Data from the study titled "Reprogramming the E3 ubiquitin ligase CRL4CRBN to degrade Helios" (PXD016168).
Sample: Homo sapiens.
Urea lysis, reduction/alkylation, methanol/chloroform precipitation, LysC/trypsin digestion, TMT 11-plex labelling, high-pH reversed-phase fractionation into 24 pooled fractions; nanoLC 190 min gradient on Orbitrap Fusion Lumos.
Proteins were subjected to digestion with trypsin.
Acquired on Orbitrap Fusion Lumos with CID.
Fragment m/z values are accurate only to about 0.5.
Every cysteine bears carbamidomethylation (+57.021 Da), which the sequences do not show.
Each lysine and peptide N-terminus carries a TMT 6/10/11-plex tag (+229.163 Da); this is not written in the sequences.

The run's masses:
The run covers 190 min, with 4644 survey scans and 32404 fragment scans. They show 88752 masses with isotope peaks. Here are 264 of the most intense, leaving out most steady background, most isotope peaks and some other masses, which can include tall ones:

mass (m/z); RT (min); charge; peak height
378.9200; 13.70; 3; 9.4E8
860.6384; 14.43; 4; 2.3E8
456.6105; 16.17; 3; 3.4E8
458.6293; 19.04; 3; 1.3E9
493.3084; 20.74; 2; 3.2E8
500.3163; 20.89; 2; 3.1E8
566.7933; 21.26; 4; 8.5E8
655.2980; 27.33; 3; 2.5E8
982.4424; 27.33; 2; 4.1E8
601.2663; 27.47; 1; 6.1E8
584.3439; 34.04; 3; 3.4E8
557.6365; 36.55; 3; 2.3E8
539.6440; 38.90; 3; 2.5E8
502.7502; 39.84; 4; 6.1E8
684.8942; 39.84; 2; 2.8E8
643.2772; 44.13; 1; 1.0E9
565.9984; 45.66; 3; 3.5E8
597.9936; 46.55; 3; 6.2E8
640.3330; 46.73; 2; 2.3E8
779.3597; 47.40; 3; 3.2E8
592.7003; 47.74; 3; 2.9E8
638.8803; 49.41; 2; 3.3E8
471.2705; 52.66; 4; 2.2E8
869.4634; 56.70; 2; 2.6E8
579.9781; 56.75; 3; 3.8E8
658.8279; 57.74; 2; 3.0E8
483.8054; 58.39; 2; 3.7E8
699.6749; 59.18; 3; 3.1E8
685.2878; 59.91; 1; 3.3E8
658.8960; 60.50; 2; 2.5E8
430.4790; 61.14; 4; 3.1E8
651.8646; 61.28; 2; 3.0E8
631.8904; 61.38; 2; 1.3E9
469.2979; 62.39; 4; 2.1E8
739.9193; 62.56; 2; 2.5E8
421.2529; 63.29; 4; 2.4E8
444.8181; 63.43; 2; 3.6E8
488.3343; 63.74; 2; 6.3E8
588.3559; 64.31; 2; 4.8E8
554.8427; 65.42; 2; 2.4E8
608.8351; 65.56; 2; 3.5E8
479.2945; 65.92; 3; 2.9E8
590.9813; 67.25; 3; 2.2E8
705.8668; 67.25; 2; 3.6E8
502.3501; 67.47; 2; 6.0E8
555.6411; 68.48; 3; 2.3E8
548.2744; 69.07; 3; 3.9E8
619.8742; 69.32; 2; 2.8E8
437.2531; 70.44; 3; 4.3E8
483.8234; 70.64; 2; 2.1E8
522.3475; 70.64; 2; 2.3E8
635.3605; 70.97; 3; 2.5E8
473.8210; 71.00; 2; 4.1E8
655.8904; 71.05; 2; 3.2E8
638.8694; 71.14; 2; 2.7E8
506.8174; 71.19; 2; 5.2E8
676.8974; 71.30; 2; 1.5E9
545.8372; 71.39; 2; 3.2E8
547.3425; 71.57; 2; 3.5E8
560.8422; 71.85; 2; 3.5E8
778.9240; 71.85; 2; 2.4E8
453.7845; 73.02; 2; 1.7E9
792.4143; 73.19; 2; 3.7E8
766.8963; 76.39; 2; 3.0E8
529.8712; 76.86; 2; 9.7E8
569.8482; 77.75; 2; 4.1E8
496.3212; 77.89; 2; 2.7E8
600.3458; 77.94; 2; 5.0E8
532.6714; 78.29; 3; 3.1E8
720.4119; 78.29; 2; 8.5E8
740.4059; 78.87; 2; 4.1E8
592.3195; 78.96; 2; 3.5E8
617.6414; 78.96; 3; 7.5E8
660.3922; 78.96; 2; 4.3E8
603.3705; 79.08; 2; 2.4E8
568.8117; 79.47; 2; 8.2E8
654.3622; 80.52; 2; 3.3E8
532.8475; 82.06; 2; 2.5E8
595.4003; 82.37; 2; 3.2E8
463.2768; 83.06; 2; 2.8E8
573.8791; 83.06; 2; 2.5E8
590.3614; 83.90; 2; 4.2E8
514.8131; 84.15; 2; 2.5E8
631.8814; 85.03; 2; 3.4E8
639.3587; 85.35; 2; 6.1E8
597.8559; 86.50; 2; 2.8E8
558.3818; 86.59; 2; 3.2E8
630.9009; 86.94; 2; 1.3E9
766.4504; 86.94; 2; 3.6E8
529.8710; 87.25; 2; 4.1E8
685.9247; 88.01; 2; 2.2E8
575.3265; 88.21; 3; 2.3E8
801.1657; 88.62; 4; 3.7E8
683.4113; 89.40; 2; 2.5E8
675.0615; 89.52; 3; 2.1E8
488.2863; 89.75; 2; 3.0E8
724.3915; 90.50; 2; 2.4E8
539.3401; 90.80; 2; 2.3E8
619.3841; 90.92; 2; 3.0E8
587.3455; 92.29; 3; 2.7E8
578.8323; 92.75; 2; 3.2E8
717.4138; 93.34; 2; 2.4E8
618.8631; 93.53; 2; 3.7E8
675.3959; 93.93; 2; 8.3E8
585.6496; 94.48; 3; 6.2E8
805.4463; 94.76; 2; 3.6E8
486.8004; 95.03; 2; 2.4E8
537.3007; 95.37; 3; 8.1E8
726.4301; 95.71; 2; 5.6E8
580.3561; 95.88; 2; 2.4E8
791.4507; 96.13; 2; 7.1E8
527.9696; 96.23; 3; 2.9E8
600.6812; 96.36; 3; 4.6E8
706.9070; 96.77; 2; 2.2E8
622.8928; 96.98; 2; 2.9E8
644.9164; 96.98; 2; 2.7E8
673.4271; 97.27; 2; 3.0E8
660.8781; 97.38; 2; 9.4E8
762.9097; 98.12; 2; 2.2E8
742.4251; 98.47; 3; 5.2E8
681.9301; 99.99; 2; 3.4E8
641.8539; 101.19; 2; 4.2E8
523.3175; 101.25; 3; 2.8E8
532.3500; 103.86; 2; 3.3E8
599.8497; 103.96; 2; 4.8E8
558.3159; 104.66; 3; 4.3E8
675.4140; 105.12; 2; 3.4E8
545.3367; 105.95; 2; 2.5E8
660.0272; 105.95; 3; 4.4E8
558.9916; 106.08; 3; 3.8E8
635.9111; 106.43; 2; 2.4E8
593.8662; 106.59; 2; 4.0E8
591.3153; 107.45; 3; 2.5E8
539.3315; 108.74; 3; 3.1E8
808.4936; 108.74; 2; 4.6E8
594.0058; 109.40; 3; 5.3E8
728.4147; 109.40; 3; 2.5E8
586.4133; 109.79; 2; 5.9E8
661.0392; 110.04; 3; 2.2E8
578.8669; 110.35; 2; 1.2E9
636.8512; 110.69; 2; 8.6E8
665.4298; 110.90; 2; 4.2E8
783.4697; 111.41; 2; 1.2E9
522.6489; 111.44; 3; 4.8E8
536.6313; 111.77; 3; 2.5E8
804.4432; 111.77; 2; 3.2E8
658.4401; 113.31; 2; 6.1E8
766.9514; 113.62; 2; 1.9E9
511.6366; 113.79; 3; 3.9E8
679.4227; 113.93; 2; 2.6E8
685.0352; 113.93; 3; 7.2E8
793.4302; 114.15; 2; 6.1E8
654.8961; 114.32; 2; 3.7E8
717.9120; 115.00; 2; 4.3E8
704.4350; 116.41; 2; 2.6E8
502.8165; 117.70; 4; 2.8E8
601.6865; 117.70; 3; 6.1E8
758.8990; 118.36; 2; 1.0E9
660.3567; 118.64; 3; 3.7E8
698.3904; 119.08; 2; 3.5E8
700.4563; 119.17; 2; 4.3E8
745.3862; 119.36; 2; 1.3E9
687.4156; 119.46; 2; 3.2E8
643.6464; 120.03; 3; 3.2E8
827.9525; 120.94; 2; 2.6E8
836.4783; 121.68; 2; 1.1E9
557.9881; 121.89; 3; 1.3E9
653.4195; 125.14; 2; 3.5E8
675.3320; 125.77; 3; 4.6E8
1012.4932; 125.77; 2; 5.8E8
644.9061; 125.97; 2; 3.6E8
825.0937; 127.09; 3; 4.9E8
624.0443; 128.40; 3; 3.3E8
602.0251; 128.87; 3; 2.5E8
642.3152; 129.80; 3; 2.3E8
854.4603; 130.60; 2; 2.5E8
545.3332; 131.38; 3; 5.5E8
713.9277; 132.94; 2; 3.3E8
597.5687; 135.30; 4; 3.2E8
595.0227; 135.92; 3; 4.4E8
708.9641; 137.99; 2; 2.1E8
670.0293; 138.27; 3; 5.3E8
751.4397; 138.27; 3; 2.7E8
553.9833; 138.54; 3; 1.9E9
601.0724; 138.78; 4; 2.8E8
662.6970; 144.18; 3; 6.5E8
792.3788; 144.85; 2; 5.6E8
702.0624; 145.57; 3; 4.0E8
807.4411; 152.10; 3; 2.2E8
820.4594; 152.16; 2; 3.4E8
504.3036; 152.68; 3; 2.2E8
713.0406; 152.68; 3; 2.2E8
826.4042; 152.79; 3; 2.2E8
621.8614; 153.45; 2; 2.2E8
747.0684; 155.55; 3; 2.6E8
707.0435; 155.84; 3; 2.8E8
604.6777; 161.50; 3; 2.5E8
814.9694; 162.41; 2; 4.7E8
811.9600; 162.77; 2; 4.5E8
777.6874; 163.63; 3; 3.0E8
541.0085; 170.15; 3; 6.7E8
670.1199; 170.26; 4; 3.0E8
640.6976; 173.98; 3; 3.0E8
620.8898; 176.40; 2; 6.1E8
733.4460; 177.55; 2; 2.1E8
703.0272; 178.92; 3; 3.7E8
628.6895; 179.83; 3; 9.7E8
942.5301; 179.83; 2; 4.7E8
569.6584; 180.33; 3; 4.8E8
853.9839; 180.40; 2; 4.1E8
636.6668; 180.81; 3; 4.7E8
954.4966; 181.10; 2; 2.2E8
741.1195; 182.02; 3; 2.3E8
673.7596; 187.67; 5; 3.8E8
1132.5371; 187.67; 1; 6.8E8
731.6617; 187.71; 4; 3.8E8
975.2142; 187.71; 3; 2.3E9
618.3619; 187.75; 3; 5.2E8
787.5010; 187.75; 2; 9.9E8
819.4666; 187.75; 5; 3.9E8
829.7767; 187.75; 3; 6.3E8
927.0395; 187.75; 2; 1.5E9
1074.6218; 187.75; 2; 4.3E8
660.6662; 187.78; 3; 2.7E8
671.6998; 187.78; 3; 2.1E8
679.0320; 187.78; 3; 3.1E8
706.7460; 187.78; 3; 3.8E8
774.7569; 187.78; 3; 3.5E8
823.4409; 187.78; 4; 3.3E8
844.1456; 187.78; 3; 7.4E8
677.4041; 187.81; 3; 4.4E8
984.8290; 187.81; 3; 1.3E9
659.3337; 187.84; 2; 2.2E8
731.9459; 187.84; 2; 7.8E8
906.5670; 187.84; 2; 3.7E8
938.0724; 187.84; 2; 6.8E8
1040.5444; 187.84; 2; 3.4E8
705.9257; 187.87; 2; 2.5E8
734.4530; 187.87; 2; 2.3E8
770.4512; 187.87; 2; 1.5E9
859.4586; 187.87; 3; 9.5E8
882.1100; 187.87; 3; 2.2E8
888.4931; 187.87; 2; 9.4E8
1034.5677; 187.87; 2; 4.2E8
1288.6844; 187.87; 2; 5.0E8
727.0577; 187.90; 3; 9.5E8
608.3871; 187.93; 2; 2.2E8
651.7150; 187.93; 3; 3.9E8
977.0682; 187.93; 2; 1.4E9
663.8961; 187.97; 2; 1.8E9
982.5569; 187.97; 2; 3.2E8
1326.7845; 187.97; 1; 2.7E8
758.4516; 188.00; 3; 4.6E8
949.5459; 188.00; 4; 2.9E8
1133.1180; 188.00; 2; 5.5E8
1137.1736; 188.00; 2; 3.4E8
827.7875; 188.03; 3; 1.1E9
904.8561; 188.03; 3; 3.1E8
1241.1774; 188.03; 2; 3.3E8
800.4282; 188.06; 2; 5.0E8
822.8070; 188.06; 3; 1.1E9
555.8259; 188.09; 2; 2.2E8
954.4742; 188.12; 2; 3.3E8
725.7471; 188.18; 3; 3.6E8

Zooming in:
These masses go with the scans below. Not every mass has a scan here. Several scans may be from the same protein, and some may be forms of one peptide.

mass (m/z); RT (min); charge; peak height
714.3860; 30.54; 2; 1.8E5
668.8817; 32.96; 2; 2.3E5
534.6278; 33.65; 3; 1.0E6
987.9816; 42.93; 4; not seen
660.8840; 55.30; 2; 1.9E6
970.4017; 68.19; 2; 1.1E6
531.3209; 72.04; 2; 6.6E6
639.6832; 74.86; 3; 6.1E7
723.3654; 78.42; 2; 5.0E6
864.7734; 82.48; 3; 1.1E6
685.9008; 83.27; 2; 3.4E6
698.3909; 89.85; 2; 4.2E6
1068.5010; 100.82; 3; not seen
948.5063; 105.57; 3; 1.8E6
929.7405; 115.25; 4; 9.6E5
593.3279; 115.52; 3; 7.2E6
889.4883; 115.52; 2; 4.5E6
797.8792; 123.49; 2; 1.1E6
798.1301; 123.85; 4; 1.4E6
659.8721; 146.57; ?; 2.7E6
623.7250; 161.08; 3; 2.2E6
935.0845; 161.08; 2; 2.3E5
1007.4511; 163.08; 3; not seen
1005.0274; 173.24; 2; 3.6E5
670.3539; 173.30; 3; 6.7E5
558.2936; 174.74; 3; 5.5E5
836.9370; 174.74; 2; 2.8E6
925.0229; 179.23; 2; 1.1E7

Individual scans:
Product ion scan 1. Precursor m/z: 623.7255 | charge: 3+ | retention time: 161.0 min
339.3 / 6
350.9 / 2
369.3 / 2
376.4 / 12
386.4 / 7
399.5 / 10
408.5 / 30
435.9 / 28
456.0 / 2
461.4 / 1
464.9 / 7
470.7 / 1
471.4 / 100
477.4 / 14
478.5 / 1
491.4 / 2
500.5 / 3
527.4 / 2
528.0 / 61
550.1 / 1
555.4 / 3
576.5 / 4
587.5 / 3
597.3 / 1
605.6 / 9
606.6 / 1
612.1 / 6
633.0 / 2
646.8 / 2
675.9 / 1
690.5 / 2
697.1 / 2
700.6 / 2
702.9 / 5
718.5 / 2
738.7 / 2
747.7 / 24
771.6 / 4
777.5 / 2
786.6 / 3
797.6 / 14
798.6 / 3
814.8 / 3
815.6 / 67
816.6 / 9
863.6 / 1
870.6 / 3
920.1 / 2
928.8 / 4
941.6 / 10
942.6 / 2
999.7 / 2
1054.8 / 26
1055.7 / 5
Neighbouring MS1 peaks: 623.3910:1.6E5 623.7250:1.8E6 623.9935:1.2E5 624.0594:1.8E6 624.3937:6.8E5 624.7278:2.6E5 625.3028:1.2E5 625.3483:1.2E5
Peak assignments: 376.4 y1+ | 408.5 y5++ | 435.9 b7++ | 464.9 y6++ | 471.4 b8++ | 477.4 y2+ | 478.5 y2+ isotope | 528.0 b9++ | 605.6 y3+ | 606.6 y3+ isotope | 718.5 y4+ | 747.7 b13++ | 771.6 b6+ | 797.6 y5-H2O+ | 815.6 y5+ | 816.6 y5+ isotope | 870.6 b7+ | 928.8 y6+ | 941.6 b8+ | 942.6 b8+ isotope | 999.7 y7+ | 1054.8 b9+ | 1055.7 b9+ isotope
Rank 1: AAQSLAVALPLQTK (near certain)
Protein: Pleiotropic regulator 1 (PLRG1, O43660)

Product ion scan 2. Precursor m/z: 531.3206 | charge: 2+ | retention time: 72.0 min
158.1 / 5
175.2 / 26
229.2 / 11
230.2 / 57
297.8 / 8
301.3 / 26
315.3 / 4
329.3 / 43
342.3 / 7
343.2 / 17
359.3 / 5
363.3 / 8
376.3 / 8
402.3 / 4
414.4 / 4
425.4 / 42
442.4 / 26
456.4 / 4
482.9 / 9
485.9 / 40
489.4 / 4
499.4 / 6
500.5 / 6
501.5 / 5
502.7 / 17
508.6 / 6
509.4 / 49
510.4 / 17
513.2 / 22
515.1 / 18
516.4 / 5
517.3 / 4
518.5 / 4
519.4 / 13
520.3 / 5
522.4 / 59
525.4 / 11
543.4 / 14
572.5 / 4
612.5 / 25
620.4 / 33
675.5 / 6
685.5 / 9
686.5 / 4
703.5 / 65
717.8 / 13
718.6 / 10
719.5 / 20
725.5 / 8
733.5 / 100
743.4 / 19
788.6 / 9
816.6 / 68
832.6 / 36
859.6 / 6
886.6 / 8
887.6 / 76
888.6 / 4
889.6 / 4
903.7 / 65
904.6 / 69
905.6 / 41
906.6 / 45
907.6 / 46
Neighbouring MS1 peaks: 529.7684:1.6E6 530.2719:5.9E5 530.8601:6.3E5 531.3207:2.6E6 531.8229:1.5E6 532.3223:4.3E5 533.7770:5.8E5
Peak assignments: 158.1 y1-NH3+ | 175.2 y1+ | 229.2 y2-NH3+ | 301.3 a1+ | 329.3 b1+ | 342.3 y3-NH3+ | 359.3 y3+ | 414.4 a2+ | 442.4 b2+ | 519.4 y4+ | 520.3 y4+ isotope | 522.4 p-H2O++ | 525.4 b3-H2O+ | 543.4 b3+ | 620.4 y5+ | 675.5 a4+ | 685.5 b4-H2O+ | 703.5 b4+ | 733.5 y6+ | 788.6 a5+ | 816.6 b5+ | 859.6 a6+ | 887.6 b6+ | 888.6 b6+ isotope
Rank 1: VLTCLAR (near certain)
Protein: DNA-directed RNA polymerase I subunit RPA1 (POLR1A, O95602)

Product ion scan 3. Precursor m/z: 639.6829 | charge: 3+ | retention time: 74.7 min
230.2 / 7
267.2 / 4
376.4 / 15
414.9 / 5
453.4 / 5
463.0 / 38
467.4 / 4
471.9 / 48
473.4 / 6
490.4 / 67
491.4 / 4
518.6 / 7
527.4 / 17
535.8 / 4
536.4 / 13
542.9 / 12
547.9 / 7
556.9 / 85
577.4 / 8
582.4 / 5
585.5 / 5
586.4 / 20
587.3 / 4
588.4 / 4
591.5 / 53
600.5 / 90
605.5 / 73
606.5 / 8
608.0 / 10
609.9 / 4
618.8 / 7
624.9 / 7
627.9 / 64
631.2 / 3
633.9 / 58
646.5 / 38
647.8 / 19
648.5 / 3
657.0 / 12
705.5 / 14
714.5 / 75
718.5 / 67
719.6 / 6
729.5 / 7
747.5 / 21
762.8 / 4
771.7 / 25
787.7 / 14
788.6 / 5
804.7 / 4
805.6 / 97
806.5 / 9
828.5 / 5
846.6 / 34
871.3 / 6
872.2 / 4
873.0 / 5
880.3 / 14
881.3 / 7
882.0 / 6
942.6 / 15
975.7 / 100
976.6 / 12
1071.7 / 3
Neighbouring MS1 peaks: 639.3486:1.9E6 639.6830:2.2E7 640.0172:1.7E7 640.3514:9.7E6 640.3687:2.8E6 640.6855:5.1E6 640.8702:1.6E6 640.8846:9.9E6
Peak assignments: 376.4 y1+ | 414.9 b6-H2O++ | 463.0 y10+++ or y6-H2O++ | 471.9 y6++ | 473.4 y2-NH3+ | 490.4 y2+ | 491.4 y2+ isotope | 527.4 y7-H2O++ | 536.4 y7++ | 547.9 b8-H2O++ | 556.9 b8++ | 588.4 y3-NH3+ | 591.5 b9-H2O++ | 600.5 b9++ | 605.5 y3+ | 606.5 y3+ isotope | 633.9 p-H2O+++ | 646.5 b4+ | 657.0 b10++ | 705.5 b11-H2O++ | 714.5 b11++ | 718.5 y4+ | 719.6 y4+ isotope | 729.5 b5-H2O+ | 747.5 b5+ | 771.7 b12++ | 805.6 y5+ | 806.5 y5+ isotope | 828.5 b6-H2O+ | 846.6 b6+ | 942.6 y6+ | 975.7 b7+ | 976.6 b7+ isotope | 1071.7 y7+
Rank 1: LSTDTVEHSLDNK (near certain)
Protein: Caspase-2 (CASP2, P42575)

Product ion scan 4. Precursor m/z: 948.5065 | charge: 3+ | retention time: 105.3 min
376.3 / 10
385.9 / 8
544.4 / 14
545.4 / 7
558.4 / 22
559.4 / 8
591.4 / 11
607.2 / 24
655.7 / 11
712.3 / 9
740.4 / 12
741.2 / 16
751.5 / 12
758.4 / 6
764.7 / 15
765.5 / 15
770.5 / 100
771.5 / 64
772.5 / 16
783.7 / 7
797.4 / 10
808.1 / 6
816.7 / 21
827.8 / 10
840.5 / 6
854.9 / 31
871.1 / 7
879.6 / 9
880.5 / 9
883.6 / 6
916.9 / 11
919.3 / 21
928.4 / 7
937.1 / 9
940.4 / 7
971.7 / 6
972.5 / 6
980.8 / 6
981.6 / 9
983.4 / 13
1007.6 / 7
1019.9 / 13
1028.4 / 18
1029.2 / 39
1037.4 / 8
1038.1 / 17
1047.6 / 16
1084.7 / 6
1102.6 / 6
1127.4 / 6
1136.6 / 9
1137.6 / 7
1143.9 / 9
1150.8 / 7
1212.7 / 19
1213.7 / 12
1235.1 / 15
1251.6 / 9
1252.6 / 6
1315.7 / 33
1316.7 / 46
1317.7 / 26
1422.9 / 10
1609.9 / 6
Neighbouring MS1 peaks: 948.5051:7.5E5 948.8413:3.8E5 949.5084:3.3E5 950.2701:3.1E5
Peak assignments: 376.3 y1+ | 591.4 y3+ | 607.2 b9++ | 655.7 b10++ | 712.3 b11++ | 740.4 b12++ | 751.5 y4+ | 797.4 b13++ | 816.7 y12++ | 854.9 b14++ | 879.6 y5+ | 883.6 b6+ | 919.3 b15++ | 980.8 y15++ | 983.4 b16++ | 1007.6 y6+ | 1038.1 b17-H2O++ | 1127.4 b18++ | 1136.6 y7+ | 1137.6 y7+ isotope | 1212.7 b9+ | 1213.7 b9+ isotope | 1251.6 y8+ | 1252.6 y8+ isotope | 1422.9 b11+
Rank 1: TRPEVASIEPLGLDEQQCSQK (near certain)
Protein: Nuclear pore membrane glycoprotein 210 (NUP210, Q8TEM1)

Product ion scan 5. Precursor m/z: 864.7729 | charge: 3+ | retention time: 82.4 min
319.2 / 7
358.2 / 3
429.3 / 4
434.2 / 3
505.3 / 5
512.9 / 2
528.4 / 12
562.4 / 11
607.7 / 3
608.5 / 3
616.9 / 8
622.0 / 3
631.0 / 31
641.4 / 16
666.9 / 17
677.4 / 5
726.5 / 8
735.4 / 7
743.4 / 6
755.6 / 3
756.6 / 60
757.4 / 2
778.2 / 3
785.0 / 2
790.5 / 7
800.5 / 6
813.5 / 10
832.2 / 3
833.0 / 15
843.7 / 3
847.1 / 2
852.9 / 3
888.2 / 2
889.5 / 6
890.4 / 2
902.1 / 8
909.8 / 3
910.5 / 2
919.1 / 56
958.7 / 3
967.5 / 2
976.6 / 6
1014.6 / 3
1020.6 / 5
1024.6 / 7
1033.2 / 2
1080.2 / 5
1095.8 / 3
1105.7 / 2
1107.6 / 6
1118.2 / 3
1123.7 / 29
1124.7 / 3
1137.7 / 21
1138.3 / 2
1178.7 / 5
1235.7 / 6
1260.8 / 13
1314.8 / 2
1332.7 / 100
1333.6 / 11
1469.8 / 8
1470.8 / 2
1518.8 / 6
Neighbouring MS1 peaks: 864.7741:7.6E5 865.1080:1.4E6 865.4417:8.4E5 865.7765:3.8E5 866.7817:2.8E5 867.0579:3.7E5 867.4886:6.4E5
Peak assignments: 319.2 y3+ | 358.2 b1+ | 429.3 b2+ | 434.2 y4+ | 528.4 b3+ | 562.4 b9++ | 631.0 b10++ | 641.4 b4+ | 666.9 y13++ | 677.4 y6+ | 735.4 y14++ | 743.4 b13++ | 756.6 b5+ | 757.4 b5+ isotope | 785.0 y15++ | 790.5 y7+ | 813.5 b6+ | 833.0 y16-H2O++ | 889.5 y8+ | 902.1 b16++ | 919.1 y18++ | 958.7 b17++ | 976.6 y19++ | 1020.6 y9+ | 1024.6 b8+ | 1033.2 y20++ | 1080.2 b19++ | 1105.7 b9-H2O+ | 1107.6 y10+ | 1118.2 y22++ | 1123.7 b9+ | 1124.7 b9+ isotope | 1137.7 b20++ | 1178.7 y11+ | 1235.7 y12+ | 1260.8 b10+ | 1332.7 y13+ | 1333.6 y13+ isotope | 1469.8 y14+ | 1470.8 y14+ isotope
Rank 1: QAVIN(+0.98)GPNVHPGASMVINEDGSR (near certain)
Protein: DNA-directed RNA polymerase I subunit RPA1 (POLR1A, O95602)

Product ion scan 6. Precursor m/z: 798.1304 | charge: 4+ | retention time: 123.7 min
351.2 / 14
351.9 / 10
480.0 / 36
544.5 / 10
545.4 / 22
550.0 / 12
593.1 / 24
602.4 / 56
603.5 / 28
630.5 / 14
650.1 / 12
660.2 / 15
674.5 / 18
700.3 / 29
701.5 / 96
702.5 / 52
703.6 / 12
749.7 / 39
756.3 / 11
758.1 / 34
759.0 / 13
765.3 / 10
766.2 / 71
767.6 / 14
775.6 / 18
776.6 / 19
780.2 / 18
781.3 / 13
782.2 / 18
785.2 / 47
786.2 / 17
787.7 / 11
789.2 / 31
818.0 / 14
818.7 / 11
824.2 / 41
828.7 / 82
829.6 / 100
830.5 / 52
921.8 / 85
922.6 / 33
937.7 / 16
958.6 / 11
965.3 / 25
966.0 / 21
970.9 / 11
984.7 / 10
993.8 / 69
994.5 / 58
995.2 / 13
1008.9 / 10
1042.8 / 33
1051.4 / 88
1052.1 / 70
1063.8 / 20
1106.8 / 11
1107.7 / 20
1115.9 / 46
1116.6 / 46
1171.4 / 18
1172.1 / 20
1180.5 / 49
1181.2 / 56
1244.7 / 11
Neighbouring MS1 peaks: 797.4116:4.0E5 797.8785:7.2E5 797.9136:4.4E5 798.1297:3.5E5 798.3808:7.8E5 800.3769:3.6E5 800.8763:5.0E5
Peak assignments: 545.4 b3+ | 550.0 y9++ | 602.4 b4+ | 603.5 b4+ isotope | 650.1 y11++ | 701.5 b5+ | 702.5 b5+ isotope | 749.7 y13++ | 785.2 y14++ | 787.7 y21+++ | 828.7 y15++ | 829.6 b6+ | 830.5 b6+ isotope | 921.8 y16++ | 958.6 b7+ | 993.8 y18++ or b17-H2O++ | 1051.4 y19++ | 1115.9 y20++ | 1180.5 y21++ | 1244.7 y22++
Rank 1: AMLGVQEEDGSWSAVTLSN(+0.98)DHNAQNER selected as M+1 (long shot); alternatively AMLGVQEEDGSWSAVTLSNDHNAQN(+0.98)ER selected as M+1 (long shot); alternatively AMLGVQEEDGSWSAVTLSNDHN(+0.98)AQNER selected as M+1 (long shot); alternatively AMLGVQEEDGSWSAVTLSNDHNAQ(+0.98)NER selected as M+1 (long shot)
Protein: [Pyruvate dehydrogenase [acetyl-transferring]]-phosphatase 1, mitochondrial (PDP1, Q9P0J1)

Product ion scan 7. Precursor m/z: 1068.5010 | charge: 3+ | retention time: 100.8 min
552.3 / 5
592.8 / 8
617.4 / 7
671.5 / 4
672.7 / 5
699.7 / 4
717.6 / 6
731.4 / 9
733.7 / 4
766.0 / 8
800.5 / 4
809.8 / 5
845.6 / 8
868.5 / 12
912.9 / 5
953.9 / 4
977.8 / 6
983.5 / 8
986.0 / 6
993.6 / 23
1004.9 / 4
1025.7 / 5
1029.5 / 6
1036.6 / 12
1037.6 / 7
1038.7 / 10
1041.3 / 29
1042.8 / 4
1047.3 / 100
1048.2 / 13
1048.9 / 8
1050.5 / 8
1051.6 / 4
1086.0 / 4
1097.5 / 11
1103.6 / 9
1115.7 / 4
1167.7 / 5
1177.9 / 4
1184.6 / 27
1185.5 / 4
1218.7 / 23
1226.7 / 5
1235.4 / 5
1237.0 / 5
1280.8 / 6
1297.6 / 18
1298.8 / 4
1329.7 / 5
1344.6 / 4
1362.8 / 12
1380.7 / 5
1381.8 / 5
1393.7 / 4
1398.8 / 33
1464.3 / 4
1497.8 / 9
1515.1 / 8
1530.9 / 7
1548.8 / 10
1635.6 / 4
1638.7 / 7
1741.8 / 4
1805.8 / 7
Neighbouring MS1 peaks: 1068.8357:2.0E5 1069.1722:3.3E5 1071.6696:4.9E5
Peak assignments: 592.8 y10++ | 617.4 y5+ | 717.6 b5+ | 731.4 y6+ | 845.6 b6+ | 868.5 y7+ | 953.9 b16++ | 983.5 y8+ | 993.6 y18++ | 1097.5 y9+ | 1103.6 b8+ | 1115.7 y20++ | 1184.6 y10+ | 1185.5 y10+ isotope | 1218.7 b9+ | 1237.0 b21++ | 1297.6 y11+ | 1329.7 b23++ | 1362.8 b11+ | 1380.7 y12-H2O+ | 1393.7 b24++ | 1398.8 y12+ | 1497.8 y13+ | 1548.8 b12+ | 1805.8 b15+
Rank 1: AM(+15.99)LGVQEEDGSWSAVTLSNDHNAQNER (near certain)
Protein: [Pyruvate dehydrogenase [acetyl-transferring]]-phosphatase 1, mitochondrial (PDP1, Q9P0J1)

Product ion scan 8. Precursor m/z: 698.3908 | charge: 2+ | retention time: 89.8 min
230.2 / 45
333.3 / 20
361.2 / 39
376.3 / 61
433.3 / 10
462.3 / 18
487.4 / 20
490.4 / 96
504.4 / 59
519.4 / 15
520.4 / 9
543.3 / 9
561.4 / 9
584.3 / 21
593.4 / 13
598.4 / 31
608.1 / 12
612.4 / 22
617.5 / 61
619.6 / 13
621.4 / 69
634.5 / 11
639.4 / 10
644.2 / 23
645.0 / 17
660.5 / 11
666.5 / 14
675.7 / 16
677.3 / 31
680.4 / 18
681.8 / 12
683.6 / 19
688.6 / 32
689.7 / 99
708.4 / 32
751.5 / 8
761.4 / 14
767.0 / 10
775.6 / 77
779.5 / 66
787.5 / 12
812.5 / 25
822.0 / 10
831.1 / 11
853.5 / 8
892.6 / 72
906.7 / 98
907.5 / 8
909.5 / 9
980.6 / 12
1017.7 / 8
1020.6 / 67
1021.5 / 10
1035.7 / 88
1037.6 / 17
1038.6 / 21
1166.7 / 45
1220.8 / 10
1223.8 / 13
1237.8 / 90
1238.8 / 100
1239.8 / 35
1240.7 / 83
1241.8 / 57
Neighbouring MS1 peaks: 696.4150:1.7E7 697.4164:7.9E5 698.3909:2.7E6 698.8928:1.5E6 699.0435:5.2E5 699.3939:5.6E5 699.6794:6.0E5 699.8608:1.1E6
Peak assignments: 333.3 a1+ | 361.2 b1+ | 376.3 y1+ | 462.3 a2+ | 487.4 y2-NH3+ | 490.4 b2+ | 504.4 y2+ | 593.4 a3+ | 617.5 y3+ | 621.4 b3+ | 680.4 a4+ | 688.6 y4+ | 689.7 p-H2O++ | 708.4 b4+ | 761.4 b5-H2O+ | 775.6 y5+ | 779.5 b5+ | 892.6 b6+ | 906.7 y6+ | 907.5 y6+ isotope | 1017.7 y7-H2O+ | 1020.6 b7+ | 1021.5 b7+ isotope | 1035.7 y7+
Rank 1: MEMSALQK (near certain)
Protein: Chromodomain-helicase-DNA-binding protein 1 (CHD1, O14646)

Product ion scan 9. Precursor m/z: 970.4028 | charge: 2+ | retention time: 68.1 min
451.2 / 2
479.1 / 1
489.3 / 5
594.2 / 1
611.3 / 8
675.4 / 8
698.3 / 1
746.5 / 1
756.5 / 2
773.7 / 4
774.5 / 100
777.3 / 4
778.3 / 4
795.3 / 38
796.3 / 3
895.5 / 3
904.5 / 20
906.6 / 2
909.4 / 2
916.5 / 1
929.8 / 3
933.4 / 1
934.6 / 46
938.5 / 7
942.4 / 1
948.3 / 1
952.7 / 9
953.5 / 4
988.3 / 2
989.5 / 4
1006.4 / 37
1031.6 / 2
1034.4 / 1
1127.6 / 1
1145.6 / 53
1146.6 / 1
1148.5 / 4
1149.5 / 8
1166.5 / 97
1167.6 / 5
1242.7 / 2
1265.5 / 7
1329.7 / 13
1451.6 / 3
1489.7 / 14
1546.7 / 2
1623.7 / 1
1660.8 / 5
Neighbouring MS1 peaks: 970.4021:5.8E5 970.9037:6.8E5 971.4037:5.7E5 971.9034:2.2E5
Peak assignments: 451.2 y4+ | 489.3 b3+ | 611.3 y5+ | 675.4 b4+ | 698.3 y6+ | 756.5 b5-H2O+ | 774.5 b5+ | 777.3 y7-H2O+ | 795.3 y7+ | 796.3 y7+ isotope | 906.6 a6+ | 909.4 y8+ | 916.5 b6-H2O+ | 934.6 b6+ | 989.5 y9-NH3+ | 1006.4 y9+ | 1031.6 b7+ | 1127.6 b8-H2O+ | 1145.6 b8+ | 1146.6 b8+ isotope | 1148.5 y10-H2O+ | 1149.5 y10-NH3+ | 1166.5 y10+ | 1167.6 y10+ isotope | 1242.7 b9+ | 1265.5 y11+ | 1329.7 b10+ | 1451.6 y12+ | 1489.7 b11+ | 1546.7 b12+ | 1660.8 b13+
Rank 1: SGDWVCPNPSCGNM(+15.99)N (near certain)
Protein: TATA-binding protein-associated factor 2N (TAF15, Q92804)

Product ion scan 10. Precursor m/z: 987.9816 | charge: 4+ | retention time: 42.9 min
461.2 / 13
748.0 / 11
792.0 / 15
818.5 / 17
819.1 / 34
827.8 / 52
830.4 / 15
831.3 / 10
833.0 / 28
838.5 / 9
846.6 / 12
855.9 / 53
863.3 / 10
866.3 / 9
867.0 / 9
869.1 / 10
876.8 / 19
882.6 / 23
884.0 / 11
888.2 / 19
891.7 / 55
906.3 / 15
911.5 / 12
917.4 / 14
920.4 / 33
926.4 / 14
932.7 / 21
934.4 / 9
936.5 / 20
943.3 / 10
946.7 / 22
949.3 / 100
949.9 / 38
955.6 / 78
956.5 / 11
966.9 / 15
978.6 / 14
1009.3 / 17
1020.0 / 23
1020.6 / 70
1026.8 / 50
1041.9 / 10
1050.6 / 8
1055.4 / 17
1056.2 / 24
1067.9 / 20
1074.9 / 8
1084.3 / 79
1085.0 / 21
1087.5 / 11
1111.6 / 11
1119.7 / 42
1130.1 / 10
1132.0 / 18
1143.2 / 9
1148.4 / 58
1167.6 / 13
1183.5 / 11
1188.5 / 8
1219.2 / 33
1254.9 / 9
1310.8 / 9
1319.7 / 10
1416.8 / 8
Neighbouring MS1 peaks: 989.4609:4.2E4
Peak assignments: none made
Rank 1: not identified

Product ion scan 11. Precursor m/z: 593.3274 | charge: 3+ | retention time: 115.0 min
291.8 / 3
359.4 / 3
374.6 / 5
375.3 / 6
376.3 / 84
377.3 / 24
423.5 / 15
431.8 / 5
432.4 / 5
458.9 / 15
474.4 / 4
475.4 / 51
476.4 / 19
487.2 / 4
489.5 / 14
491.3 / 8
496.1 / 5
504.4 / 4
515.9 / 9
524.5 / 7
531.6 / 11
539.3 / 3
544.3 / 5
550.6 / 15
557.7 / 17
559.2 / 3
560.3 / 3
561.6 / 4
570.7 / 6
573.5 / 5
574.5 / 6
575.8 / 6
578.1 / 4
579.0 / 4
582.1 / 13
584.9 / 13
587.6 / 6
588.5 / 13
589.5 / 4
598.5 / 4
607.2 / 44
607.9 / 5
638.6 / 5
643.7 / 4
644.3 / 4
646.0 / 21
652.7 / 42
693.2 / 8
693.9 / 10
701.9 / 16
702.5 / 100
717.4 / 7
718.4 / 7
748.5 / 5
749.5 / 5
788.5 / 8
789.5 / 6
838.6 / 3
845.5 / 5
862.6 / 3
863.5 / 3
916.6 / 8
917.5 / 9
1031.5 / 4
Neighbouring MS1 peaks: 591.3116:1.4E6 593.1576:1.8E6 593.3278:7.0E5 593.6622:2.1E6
Peak assignments: 376.3 y1+ | 423.5 b6++ | 431.8 y5++ | 458.9 b7++ | 474.4 b2-NH3+ | 475.4 y2+ | 476.4 y2+ isotope | 491.3 b2+ | 515.9 b8++ | 531.6 y8++ | 588.5 y3+ | 589.5 y3+ isotope | 652.7 b10++ | 701.9 b11++ or y11++ | 717.4 b4+ | 748.5 y4+ | 788.5 b5+ | 845.5 b6+ | 862.6 y5+ | 916.6 b7+
Rank 1: FNPEAGANCLVK (near certain)
Protein: Kinetochore protein NDC80 homolog (NDC80, O14777)

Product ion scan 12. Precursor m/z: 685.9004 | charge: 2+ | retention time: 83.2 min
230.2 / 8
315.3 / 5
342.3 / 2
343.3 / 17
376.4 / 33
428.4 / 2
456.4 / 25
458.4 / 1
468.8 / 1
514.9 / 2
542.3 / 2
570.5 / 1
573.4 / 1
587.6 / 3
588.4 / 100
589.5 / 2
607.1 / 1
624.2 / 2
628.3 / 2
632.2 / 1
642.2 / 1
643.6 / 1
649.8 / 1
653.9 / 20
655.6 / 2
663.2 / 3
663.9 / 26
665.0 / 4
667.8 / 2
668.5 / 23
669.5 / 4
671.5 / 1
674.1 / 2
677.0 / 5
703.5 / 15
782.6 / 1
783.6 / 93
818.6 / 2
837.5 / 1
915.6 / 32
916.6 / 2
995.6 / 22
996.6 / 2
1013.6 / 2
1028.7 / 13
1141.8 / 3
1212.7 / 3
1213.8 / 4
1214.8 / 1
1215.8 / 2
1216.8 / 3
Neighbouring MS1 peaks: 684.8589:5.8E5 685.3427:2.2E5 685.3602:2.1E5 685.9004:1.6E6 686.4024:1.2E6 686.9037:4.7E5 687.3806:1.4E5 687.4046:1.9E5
Peak assignments: 315.3 a1+ | 343.3 b1+ | 376.4 y1+ | 428.4 a2+ | 456.4 b2+ | 514.9 y7++ | 588.4 y3+ | 589.5 y3+ isotope | 668.5 b4+ | 669.5 b4+ isotope | 677.0 p-H2O++ | 703.5 y4+ | 783.6 b5+ | 915.6 y6+ | 916.6 y6+ isotope | 995.6 b7+ | 996.6 b7+ isotope | 1028.7 y7+
Rank 1: ILPDDPDK (near certain)
Protein: Chromodomain-helicase-DNA-binding protein 1 (CHD1, O14646)

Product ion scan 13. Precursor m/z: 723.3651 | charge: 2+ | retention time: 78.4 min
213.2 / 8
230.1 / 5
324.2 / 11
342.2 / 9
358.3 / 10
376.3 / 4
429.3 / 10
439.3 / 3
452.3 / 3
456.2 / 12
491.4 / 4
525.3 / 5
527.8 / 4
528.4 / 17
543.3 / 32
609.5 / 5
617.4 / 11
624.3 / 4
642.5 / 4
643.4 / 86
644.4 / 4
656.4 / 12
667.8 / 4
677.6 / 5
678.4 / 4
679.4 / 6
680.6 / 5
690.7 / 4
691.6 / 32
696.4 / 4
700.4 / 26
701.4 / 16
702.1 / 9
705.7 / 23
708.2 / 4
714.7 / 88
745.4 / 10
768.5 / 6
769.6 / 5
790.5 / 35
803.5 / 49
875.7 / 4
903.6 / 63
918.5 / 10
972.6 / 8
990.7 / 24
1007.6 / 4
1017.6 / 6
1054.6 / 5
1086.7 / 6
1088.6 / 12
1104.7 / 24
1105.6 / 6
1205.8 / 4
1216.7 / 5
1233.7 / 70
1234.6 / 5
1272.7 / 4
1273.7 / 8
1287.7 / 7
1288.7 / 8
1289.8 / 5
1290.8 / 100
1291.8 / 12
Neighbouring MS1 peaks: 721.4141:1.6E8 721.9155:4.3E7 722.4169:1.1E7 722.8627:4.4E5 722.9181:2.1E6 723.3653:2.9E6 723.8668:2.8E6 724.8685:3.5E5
Peak assignments: 213.2 y2+ | 324.2 y3-H2O+ | 342.2 y3+ | 358.3 b1+ | 429.3 b2+ | 439.3 y4-NH3+ | 456.2 y4+ | 525.3 y5-H2O+ | 528.4 b3+ | 543.3 y5+ | 643.4 b4+ | 644.4 b4+ isotope | 656.4 y6+ | 714.7 p-H2O++ | 790.5 b5+ | 803.5 y7+ | 875.7 a6+ | 903.6 b6+ | 918.5 y8+ | 972.6 b7-H2O+ | 990.7 b7+ | 1017.6 y9+ | 1086.7 b8-H2O+ | 1088.6 y10+ | 1104.7 b8+ | 1105.6 b8+ isotope | 1205.8 a9+ | 1216.7 b9-NH3+ | 1233.7 b9+ | 1234.6 b9+ isotope | 1272.7 b10-H2O+ | 1273.7 b10-NH3+ | 1290.8 b10+ | 1291.8 b10+ isotope
Rank 1: QAVDFLSNEGH (near certain)
Protein: Replication protein A 32 kDa subunit (RPA2, P15927)

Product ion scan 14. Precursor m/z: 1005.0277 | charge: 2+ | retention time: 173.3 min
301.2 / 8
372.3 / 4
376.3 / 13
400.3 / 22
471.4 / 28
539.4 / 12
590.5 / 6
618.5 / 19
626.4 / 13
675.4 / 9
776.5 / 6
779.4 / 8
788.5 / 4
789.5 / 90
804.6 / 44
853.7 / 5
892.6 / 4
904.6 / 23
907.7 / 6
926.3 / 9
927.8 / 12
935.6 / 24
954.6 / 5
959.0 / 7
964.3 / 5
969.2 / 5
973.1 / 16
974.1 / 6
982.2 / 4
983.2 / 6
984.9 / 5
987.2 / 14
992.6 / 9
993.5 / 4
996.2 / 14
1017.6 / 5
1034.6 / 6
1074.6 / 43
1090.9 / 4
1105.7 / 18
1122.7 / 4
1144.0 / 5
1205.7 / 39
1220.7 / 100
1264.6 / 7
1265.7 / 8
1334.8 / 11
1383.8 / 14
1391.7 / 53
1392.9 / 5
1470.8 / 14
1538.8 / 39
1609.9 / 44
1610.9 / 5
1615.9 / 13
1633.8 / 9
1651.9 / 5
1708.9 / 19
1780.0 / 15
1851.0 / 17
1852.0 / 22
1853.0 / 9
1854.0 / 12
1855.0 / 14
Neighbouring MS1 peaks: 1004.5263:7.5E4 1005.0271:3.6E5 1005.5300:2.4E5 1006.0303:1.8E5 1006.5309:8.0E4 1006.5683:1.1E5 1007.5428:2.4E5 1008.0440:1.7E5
Peak assignments: 301.2 b1+ | 372.3 a2+ | 376.3 y1+ | 400.3 b2+ | 471.4 b3+ | 539.4 y2+ | 590.5 a4+ | 618.5 b4+ | 626.4 y3+ | 675.4 b5+ | 776.5 a6+ | 789.5 y4+ | 804.6 b6+ | 904.6 y5+ | 907.7 a7+ | 935.6 b7+ | 992.6 b8+ | 993.5 b8+ isotope | 996.2 p-H2O++ | 1017.6 y6+ | 1074.6 y7+ | 1105.7 b9+ | 1205.7 y8+ | 1220.7 b10+ | 1334.8 y9+ | 1383.8 b11+ | 1391.7 y10+ | 1392.9 y10+ isotope | 1470.8 b12+ | 1538.8 y11+ | 1609.9 y12+ | 1610.9 y12+ isotope | 1615.9 b13-H2O+ | 1633.8 b13+ | 1708.9 y13+
Rank 1: AVAFGEMGLDYSYK (near certain)
Protein: 3'-5' RNA nuclease TATDN2 (TATDN2, Q93075)

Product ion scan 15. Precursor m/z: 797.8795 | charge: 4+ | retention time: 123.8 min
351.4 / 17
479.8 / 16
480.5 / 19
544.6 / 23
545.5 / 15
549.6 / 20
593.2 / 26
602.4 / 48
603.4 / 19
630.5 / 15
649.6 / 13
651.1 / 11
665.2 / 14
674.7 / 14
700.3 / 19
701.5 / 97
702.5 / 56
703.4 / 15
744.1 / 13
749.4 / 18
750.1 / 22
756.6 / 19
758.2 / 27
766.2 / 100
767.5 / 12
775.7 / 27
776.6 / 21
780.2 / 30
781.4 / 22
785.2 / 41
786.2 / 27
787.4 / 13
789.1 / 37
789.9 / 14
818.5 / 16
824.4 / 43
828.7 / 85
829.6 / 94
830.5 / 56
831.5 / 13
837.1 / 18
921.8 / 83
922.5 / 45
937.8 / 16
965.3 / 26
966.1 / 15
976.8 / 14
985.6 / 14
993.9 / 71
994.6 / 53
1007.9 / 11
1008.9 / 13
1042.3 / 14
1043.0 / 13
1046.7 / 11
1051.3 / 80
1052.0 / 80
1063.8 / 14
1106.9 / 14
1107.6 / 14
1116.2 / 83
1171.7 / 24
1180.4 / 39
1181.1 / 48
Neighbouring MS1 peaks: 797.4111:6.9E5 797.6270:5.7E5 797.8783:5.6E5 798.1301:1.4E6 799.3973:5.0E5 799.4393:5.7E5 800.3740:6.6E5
Peak assignments: 602.4 b4+ | 603.4 b4+ isotope | 700.3 y12++ | 701.5 b5+ | 702.5 b5+ isotope | 750.1 y13++ | 785.2 y14++ | 828.7 y15++ | 837.1 b14-H2O++ | 921.8 y16++ | 993.9 y18++ or b17-H2O++ | 1051.3 y19++ | 1116.2 y20++ | 1180.4 y21++
Rank 1: AMLGVQEEDGSWSAVTLSN(+0.98)DHNAQNER (long shot); alternatively AMLGVQEEDGSWSAVTLSNDHNAQN(+0.98)ER (long shot); alternatively AMLGVQEEDGSWSAVTLSNDHN(+0.98)AQNER (long shot); alternatively AMLGVQEEDGSWSAVTLSNDHNAQNER selected as M+1 (long shot)
Protein: [Pyruvate dehydrogenase [acetyl-transferring]]-phosphatase 1, mitochondrial (PDP1, Q9P0J1), if the peptide is right

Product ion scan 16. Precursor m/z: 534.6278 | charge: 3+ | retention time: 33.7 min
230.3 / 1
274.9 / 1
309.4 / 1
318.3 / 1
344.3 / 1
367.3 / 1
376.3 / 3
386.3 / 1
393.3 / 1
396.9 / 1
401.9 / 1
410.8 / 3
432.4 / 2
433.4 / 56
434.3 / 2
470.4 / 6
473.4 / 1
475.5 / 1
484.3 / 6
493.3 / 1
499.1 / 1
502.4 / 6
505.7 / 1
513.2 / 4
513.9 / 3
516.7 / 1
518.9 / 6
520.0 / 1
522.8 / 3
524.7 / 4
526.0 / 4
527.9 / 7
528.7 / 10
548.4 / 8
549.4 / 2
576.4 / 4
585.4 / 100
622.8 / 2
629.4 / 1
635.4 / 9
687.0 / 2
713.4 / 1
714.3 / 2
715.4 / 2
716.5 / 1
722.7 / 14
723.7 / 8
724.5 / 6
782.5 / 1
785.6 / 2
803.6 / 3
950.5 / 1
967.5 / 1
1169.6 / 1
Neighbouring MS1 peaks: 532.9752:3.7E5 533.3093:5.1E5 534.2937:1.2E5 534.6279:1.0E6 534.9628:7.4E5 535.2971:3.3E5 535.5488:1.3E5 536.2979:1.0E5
Peak assignments: 376.3 y1+ | 410.8 b5++ | 433.4 y2+ | 434.3 y2+ isotope | 484.3 b6++ | 518.9 b7-H2O++ | 527.9 b7++ | 528.7 p-H2O+++ | 548.4 y3+ | 549.4 y3+ isotope | 576.4 b8-H2O++ | 585.4 b8++ | 635.4 y4+ | 803.6 b5-NH3+
Rank 1: RPYSSFSN(+0.98)GK (near certain)
Protein: Chromodomain-helicase-DNA-binding protein 1 (CHD1, O14646)

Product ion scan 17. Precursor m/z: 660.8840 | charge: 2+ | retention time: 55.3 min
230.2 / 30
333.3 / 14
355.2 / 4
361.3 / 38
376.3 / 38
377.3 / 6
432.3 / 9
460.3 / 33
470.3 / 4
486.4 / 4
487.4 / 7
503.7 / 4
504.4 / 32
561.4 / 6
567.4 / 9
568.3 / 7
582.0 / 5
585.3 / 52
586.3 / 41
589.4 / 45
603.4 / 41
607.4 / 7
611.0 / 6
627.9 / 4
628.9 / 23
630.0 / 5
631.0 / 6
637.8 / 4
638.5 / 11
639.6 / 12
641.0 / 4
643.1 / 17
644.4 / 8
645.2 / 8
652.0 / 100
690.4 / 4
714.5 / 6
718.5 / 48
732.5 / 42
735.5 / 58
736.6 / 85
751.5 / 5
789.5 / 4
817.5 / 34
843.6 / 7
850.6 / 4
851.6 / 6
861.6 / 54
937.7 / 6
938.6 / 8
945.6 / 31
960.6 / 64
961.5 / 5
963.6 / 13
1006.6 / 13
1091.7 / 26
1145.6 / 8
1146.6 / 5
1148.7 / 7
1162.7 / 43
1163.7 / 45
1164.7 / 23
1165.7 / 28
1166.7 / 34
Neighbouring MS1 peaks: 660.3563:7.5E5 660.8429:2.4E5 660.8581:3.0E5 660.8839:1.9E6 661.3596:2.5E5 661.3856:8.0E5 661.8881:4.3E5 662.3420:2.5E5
Peak assignments: 333.3 a1+ | 361.3 b1+ | 376.3 y1+ | 377.3 y1+ isotope | 432.3 a2+ | 460.3 b2+ | 486.4 y2-H2O+ | 487.4 y2-NH3+ | 504.4 y2+ | 561.4 a3+ | 589.4 b3+ | 603.4 y3+ | 652.0 p-H2O++ | 690.4 a4+ | 714.5 y4-H2O+ | 718.5 b4+ | 732.5 y4+ | 789.5 a5+ | 817.5 b5+ | 843.6 y5-H2O+ | 861.6 y5+ | 945.6 b6+ | 960.6 y6+ | 961.5 y6+ isotope
Rank 1: MVEEVQK (near certain)
Protein: Pleiotropic regulator 1 (PLRG1, O43660)

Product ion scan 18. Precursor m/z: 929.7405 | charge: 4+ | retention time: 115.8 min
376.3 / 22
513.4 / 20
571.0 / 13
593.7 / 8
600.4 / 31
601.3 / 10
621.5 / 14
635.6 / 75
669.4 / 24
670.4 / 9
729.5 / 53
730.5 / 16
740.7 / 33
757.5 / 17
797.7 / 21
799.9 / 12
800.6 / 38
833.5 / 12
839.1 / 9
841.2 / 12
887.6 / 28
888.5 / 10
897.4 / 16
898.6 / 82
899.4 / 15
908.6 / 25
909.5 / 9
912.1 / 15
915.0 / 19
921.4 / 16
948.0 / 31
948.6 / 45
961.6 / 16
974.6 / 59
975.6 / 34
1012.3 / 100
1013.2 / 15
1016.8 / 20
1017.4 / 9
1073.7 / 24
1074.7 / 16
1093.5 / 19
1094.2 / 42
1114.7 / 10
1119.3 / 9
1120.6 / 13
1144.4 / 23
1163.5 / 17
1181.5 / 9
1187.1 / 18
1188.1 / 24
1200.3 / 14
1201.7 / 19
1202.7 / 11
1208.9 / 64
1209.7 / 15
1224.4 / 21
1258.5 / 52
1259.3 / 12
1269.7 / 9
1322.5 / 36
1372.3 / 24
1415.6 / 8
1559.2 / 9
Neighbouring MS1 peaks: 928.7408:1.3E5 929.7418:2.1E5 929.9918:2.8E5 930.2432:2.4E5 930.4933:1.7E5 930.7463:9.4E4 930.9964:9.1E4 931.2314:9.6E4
Peak assignments: 376.3 y1+ | 513.4 y2+ | 571.0 b6++ | 600.4 y3+ | 601.3 y3+ isotope | 635.6 b7++ | 669.4 b4+ | 670.4 b4+ isotope | 729.5 y4+ | 730.5 y4+ isotope | 740.7 b9++ | 797.7 b10++ | 800.6 y5+ | 841.2 b11++ | 887.6 y6+ | 888.5 y6+ isotope | 898.6 b12++ | 948.0 b13++ | 974.6 y7+ | 975.6 y7+ isotope | 1012.3 b14++ | 1016.8 y23+++ | 1073.7 y8+ | 1074.7 y8+ isotope | 1119.3 y18++ | 1144.4 b16++ | 1201.7 y9+ | 1202.7 y9+ isotope | 1208.9 b17++ | 1224.4 y20++ | 1258.5 b18++ | 1269.7 b7+ | 1322.5 b19++ | 1415.6 b21++ | 1559.2 b24++
Rank 1: PINDNKEPLNSDVQYTEVQVSSAESHK (near certain)
Protein: Platelet endothelial cell adhesion molecule (PECAM1, P16284)

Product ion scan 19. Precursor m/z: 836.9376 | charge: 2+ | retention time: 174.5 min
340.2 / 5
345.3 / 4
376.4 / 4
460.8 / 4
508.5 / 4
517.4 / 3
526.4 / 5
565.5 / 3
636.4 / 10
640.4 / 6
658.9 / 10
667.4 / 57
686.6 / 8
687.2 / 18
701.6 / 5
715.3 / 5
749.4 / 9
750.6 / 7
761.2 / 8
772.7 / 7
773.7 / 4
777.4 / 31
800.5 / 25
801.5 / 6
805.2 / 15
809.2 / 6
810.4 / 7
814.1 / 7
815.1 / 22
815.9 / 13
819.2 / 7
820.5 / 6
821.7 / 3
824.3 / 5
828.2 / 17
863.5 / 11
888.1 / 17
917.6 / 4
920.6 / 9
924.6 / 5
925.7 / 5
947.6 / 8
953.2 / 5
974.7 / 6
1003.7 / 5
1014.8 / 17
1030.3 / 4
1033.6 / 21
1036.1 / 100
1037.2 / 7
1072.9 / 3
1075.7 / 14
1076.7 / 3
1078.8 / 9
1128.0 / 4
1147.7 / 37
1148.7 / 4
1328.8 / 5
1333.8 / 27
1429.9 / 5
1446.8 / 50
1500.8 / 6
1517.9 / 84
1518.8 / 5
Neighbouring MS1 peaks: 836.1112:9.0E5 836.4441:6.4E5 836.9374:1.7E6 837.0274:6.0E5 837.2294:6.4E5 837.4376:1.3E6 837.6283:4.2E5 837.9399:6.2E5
Peak assignments: 340.2 y3+ | 345.3 b1+ | 526.4 y4+ | 636.4 b3+ | 640.4 y5+ | 749.4 b4+ | 828.2 p-H2O++ | 863.5 b5+ | 920.6 b6+ | 924.6 y8+ | 1033.6 b7+ | 1147.7 b8+ | 1328.8 y11+ | 1333.8 b9+ | 1429.9 b10-NH3+ | 1446.8 b10+ | 1500.8 b11-NH3+ | 1517.9 b11+ | 1518.8 b11+ isotope
Rank 1: DYQLNGLNWLAH (near certain)
Protein: Chromodomain-helicase-DNA-binding protein 1 (CHD1, O14646)

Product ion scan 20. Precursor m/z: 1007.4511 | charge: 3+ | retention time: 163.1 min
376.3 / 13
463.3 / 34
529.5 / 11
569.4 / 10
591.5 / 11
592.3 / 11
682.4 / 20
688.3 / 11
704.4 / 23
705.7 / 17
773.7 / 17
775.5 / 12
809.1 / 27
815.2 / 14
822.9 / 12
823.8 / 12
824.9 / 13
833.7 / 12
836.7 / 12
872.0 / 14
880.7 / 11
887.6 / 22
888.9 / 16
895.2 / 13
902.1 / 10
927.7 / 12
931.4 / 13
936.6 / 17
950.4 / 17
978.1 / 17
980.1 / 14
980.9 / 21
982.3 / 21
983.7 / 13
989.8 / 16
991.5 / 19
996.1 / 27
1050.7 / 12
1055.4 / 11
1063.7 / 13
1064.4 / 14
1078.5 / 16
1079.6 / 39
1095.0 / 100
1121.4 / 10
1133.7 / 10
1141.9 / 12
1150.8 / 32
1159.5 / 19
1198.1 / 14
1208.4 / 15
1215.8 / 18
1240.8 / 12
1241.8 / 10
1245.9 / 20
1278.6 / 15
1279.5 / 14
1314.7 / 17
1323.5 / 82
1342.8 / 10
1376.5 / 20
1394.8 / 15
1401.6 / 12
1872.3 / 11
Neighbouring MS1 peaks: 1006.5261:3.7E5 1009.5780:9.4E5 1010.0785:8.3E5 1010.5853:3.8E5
Peak assignments: 376.3 y1+ | 463.3 y2+ | 591.5 y3+ | 682.4 b3+ | 704.4 y4+ | 833.7 y5+ | 872.0 y13++ or b13++ | 887.6 y6-NH3+ | 1150.8 b7+ | 1215.8 b19++ | 1278.6 b9+ or y9+
Rank 1: CYESFM(+15.99)SGADSFDEMNAELQSK (very likely)
Protein: Kinetochore protein NDC80 homolog (NDC80, O14777)

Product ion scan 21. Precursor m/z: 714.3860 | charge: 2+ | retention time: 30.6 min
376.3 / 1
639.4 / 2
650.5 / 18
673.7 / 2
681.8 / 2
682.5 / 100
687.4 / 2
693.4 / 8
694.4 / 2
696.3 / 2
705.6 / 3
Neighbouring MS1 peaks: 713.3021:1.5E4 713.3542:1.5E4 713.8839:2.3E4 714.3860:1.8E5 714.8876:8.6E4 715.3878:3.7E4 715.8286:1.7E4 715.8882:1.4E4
Peak assignments: 376.3 y1+ | 705.6 p-H2O++
Rank 1: M(+15.99)EM(+15.99)SALQK (toss-up)
Protein: Chromodomain-helicase-DNA-binding protein 1 (CHD1, O14646), if the peptide is right

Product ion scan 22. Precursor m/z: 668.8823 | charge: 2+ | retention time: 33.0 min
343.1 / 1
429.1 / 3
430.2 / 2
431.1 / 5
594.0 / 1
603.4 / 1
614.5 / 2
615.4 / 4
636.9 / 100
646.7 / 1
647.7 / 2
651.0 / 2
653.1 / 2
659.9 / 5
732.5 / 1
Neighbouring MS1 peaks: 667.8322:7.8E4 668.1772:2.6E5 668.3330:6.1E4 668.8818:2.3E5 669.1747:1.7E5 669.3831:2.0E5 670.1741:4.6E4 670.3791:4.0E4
Peak assignments: 431.1 y5++ | 603.4 y3+ | 659.9 p-H2O++
Rank 1: M(+15.99)VEEVQK (very likely)
Protein: Pleiotropic regulator 1 (PLRG1, O43660)

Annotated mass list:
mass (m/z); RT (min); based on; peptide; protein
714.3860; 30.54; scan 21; M(+15.99)EM(+15.99)SALQK (uncertain); CHD1, if the peptide is right
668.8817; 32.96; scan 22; M(+15.99)VEEVQK; PLRG1
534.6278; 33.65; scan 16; RPYSSFSN(+0.98)GK; CHD1
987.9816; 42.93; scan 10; unassigned; -
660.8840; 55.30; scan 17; MVEEVQK; PLRG1
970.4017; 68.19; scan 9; SGDWVCPNPSCGNM(+15.99)N; TAF15
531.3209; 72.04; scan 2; VLTCLAR; POLR1A
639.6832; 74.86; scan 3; LSTDTVEHSLDNK; CASP2
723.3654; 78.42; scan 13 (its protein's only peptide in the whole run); QAVDFLSNEGH; RPA2 (rests on one peptide)
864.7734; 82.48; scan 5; QAVIN(+0.98)GPNVHPGASMVINEDGSR; POLR1A
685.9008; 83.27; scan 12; ILPDDPDK; CHD1
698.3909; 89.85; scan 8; MEMSALQK; CHD1
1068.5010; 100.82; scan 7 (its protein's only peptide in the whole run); AM(+15.99)LGVQEEDGSWSAVTLSNDHNAQNER; PDP1 (rests on one peptide)
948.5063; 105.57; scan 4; TRPEVASIEPLGLDEQQCSQK; NUP210
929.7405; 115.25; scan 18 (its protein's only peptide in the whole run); PINDNKEPLNSDVQYTEVQVSSAESHK; PECAM1 (rests on one peptide)
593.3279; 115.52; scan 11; FNPEAGANCLVK; NDC80
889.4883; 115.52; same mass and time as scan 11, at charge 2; FNPEAGANCLVK; NDC80
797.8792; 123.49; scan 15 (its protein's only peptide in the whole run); AMLGVQEEDGSWSAVTLSN(+0.98)DHNAQNER (only a guess); PDP1, if the peptide is right (rests on one peptide)
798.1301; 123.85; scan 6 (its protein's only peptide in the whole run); AMLGVQEEDGSWSAVTLSN(+0.98)DHNAQNER selected as M+1 (uncertain); PDP1 (rests on one peptide)
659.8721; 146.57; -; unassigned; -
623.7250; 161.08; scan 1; AAQSLAVALPLQTK; PLRG1
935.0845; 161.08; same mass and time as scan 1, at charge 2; AAQSLAVALPLQTK; PLRG1
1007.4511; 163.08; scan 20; CYESFM(+15.99)SGADSFDEMNAELQSK; NDC80
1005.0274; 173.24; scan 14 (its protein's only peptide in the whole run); AVAFGEMGLDYSYK; TATDN2 (rests on one peptide)
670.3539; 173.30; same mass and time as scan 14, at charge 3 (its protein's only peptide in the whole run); AVAFGEMGLDYSYK; TATDN2 (rests on one peptide)
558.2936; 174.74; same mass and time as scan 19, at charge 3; DYQLNGLNWLAH; CHD1
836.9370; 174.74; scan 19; DYQLNGLNWLAH; CHD1
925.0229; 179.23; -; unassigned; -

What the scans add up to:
- Scans 1, 17 and 22: 2 peptides of Pleiotropic regulator 1 (PLRG1, O43660). These scans cover residues 1-7 and 122-135 of its 514 residues.
- Scans 2 and 5: 2 peptides of DNA-directed RNA polymerase I subunit RPA1 (POLR1A, O95602). These scans cover residues 482-504 and 777-783 of its 1720 residues.
- Scans 8, 12, 16 and 19: 4 peptides of Chromodomain-helicase-DNA-binding protein 1 (CHD1, O14646). These scans cover residues 483-494, 716-723, 1288-1295 and 1574-1583 of its 1710 residues. Scan 21 may belong here too.
- Scans 11 and 20: 2 peptides of Kinetochore protein NDC80 homolog (NDC80, O14777). These scans cover residues 232-253 and 441-452 of its 642 residues.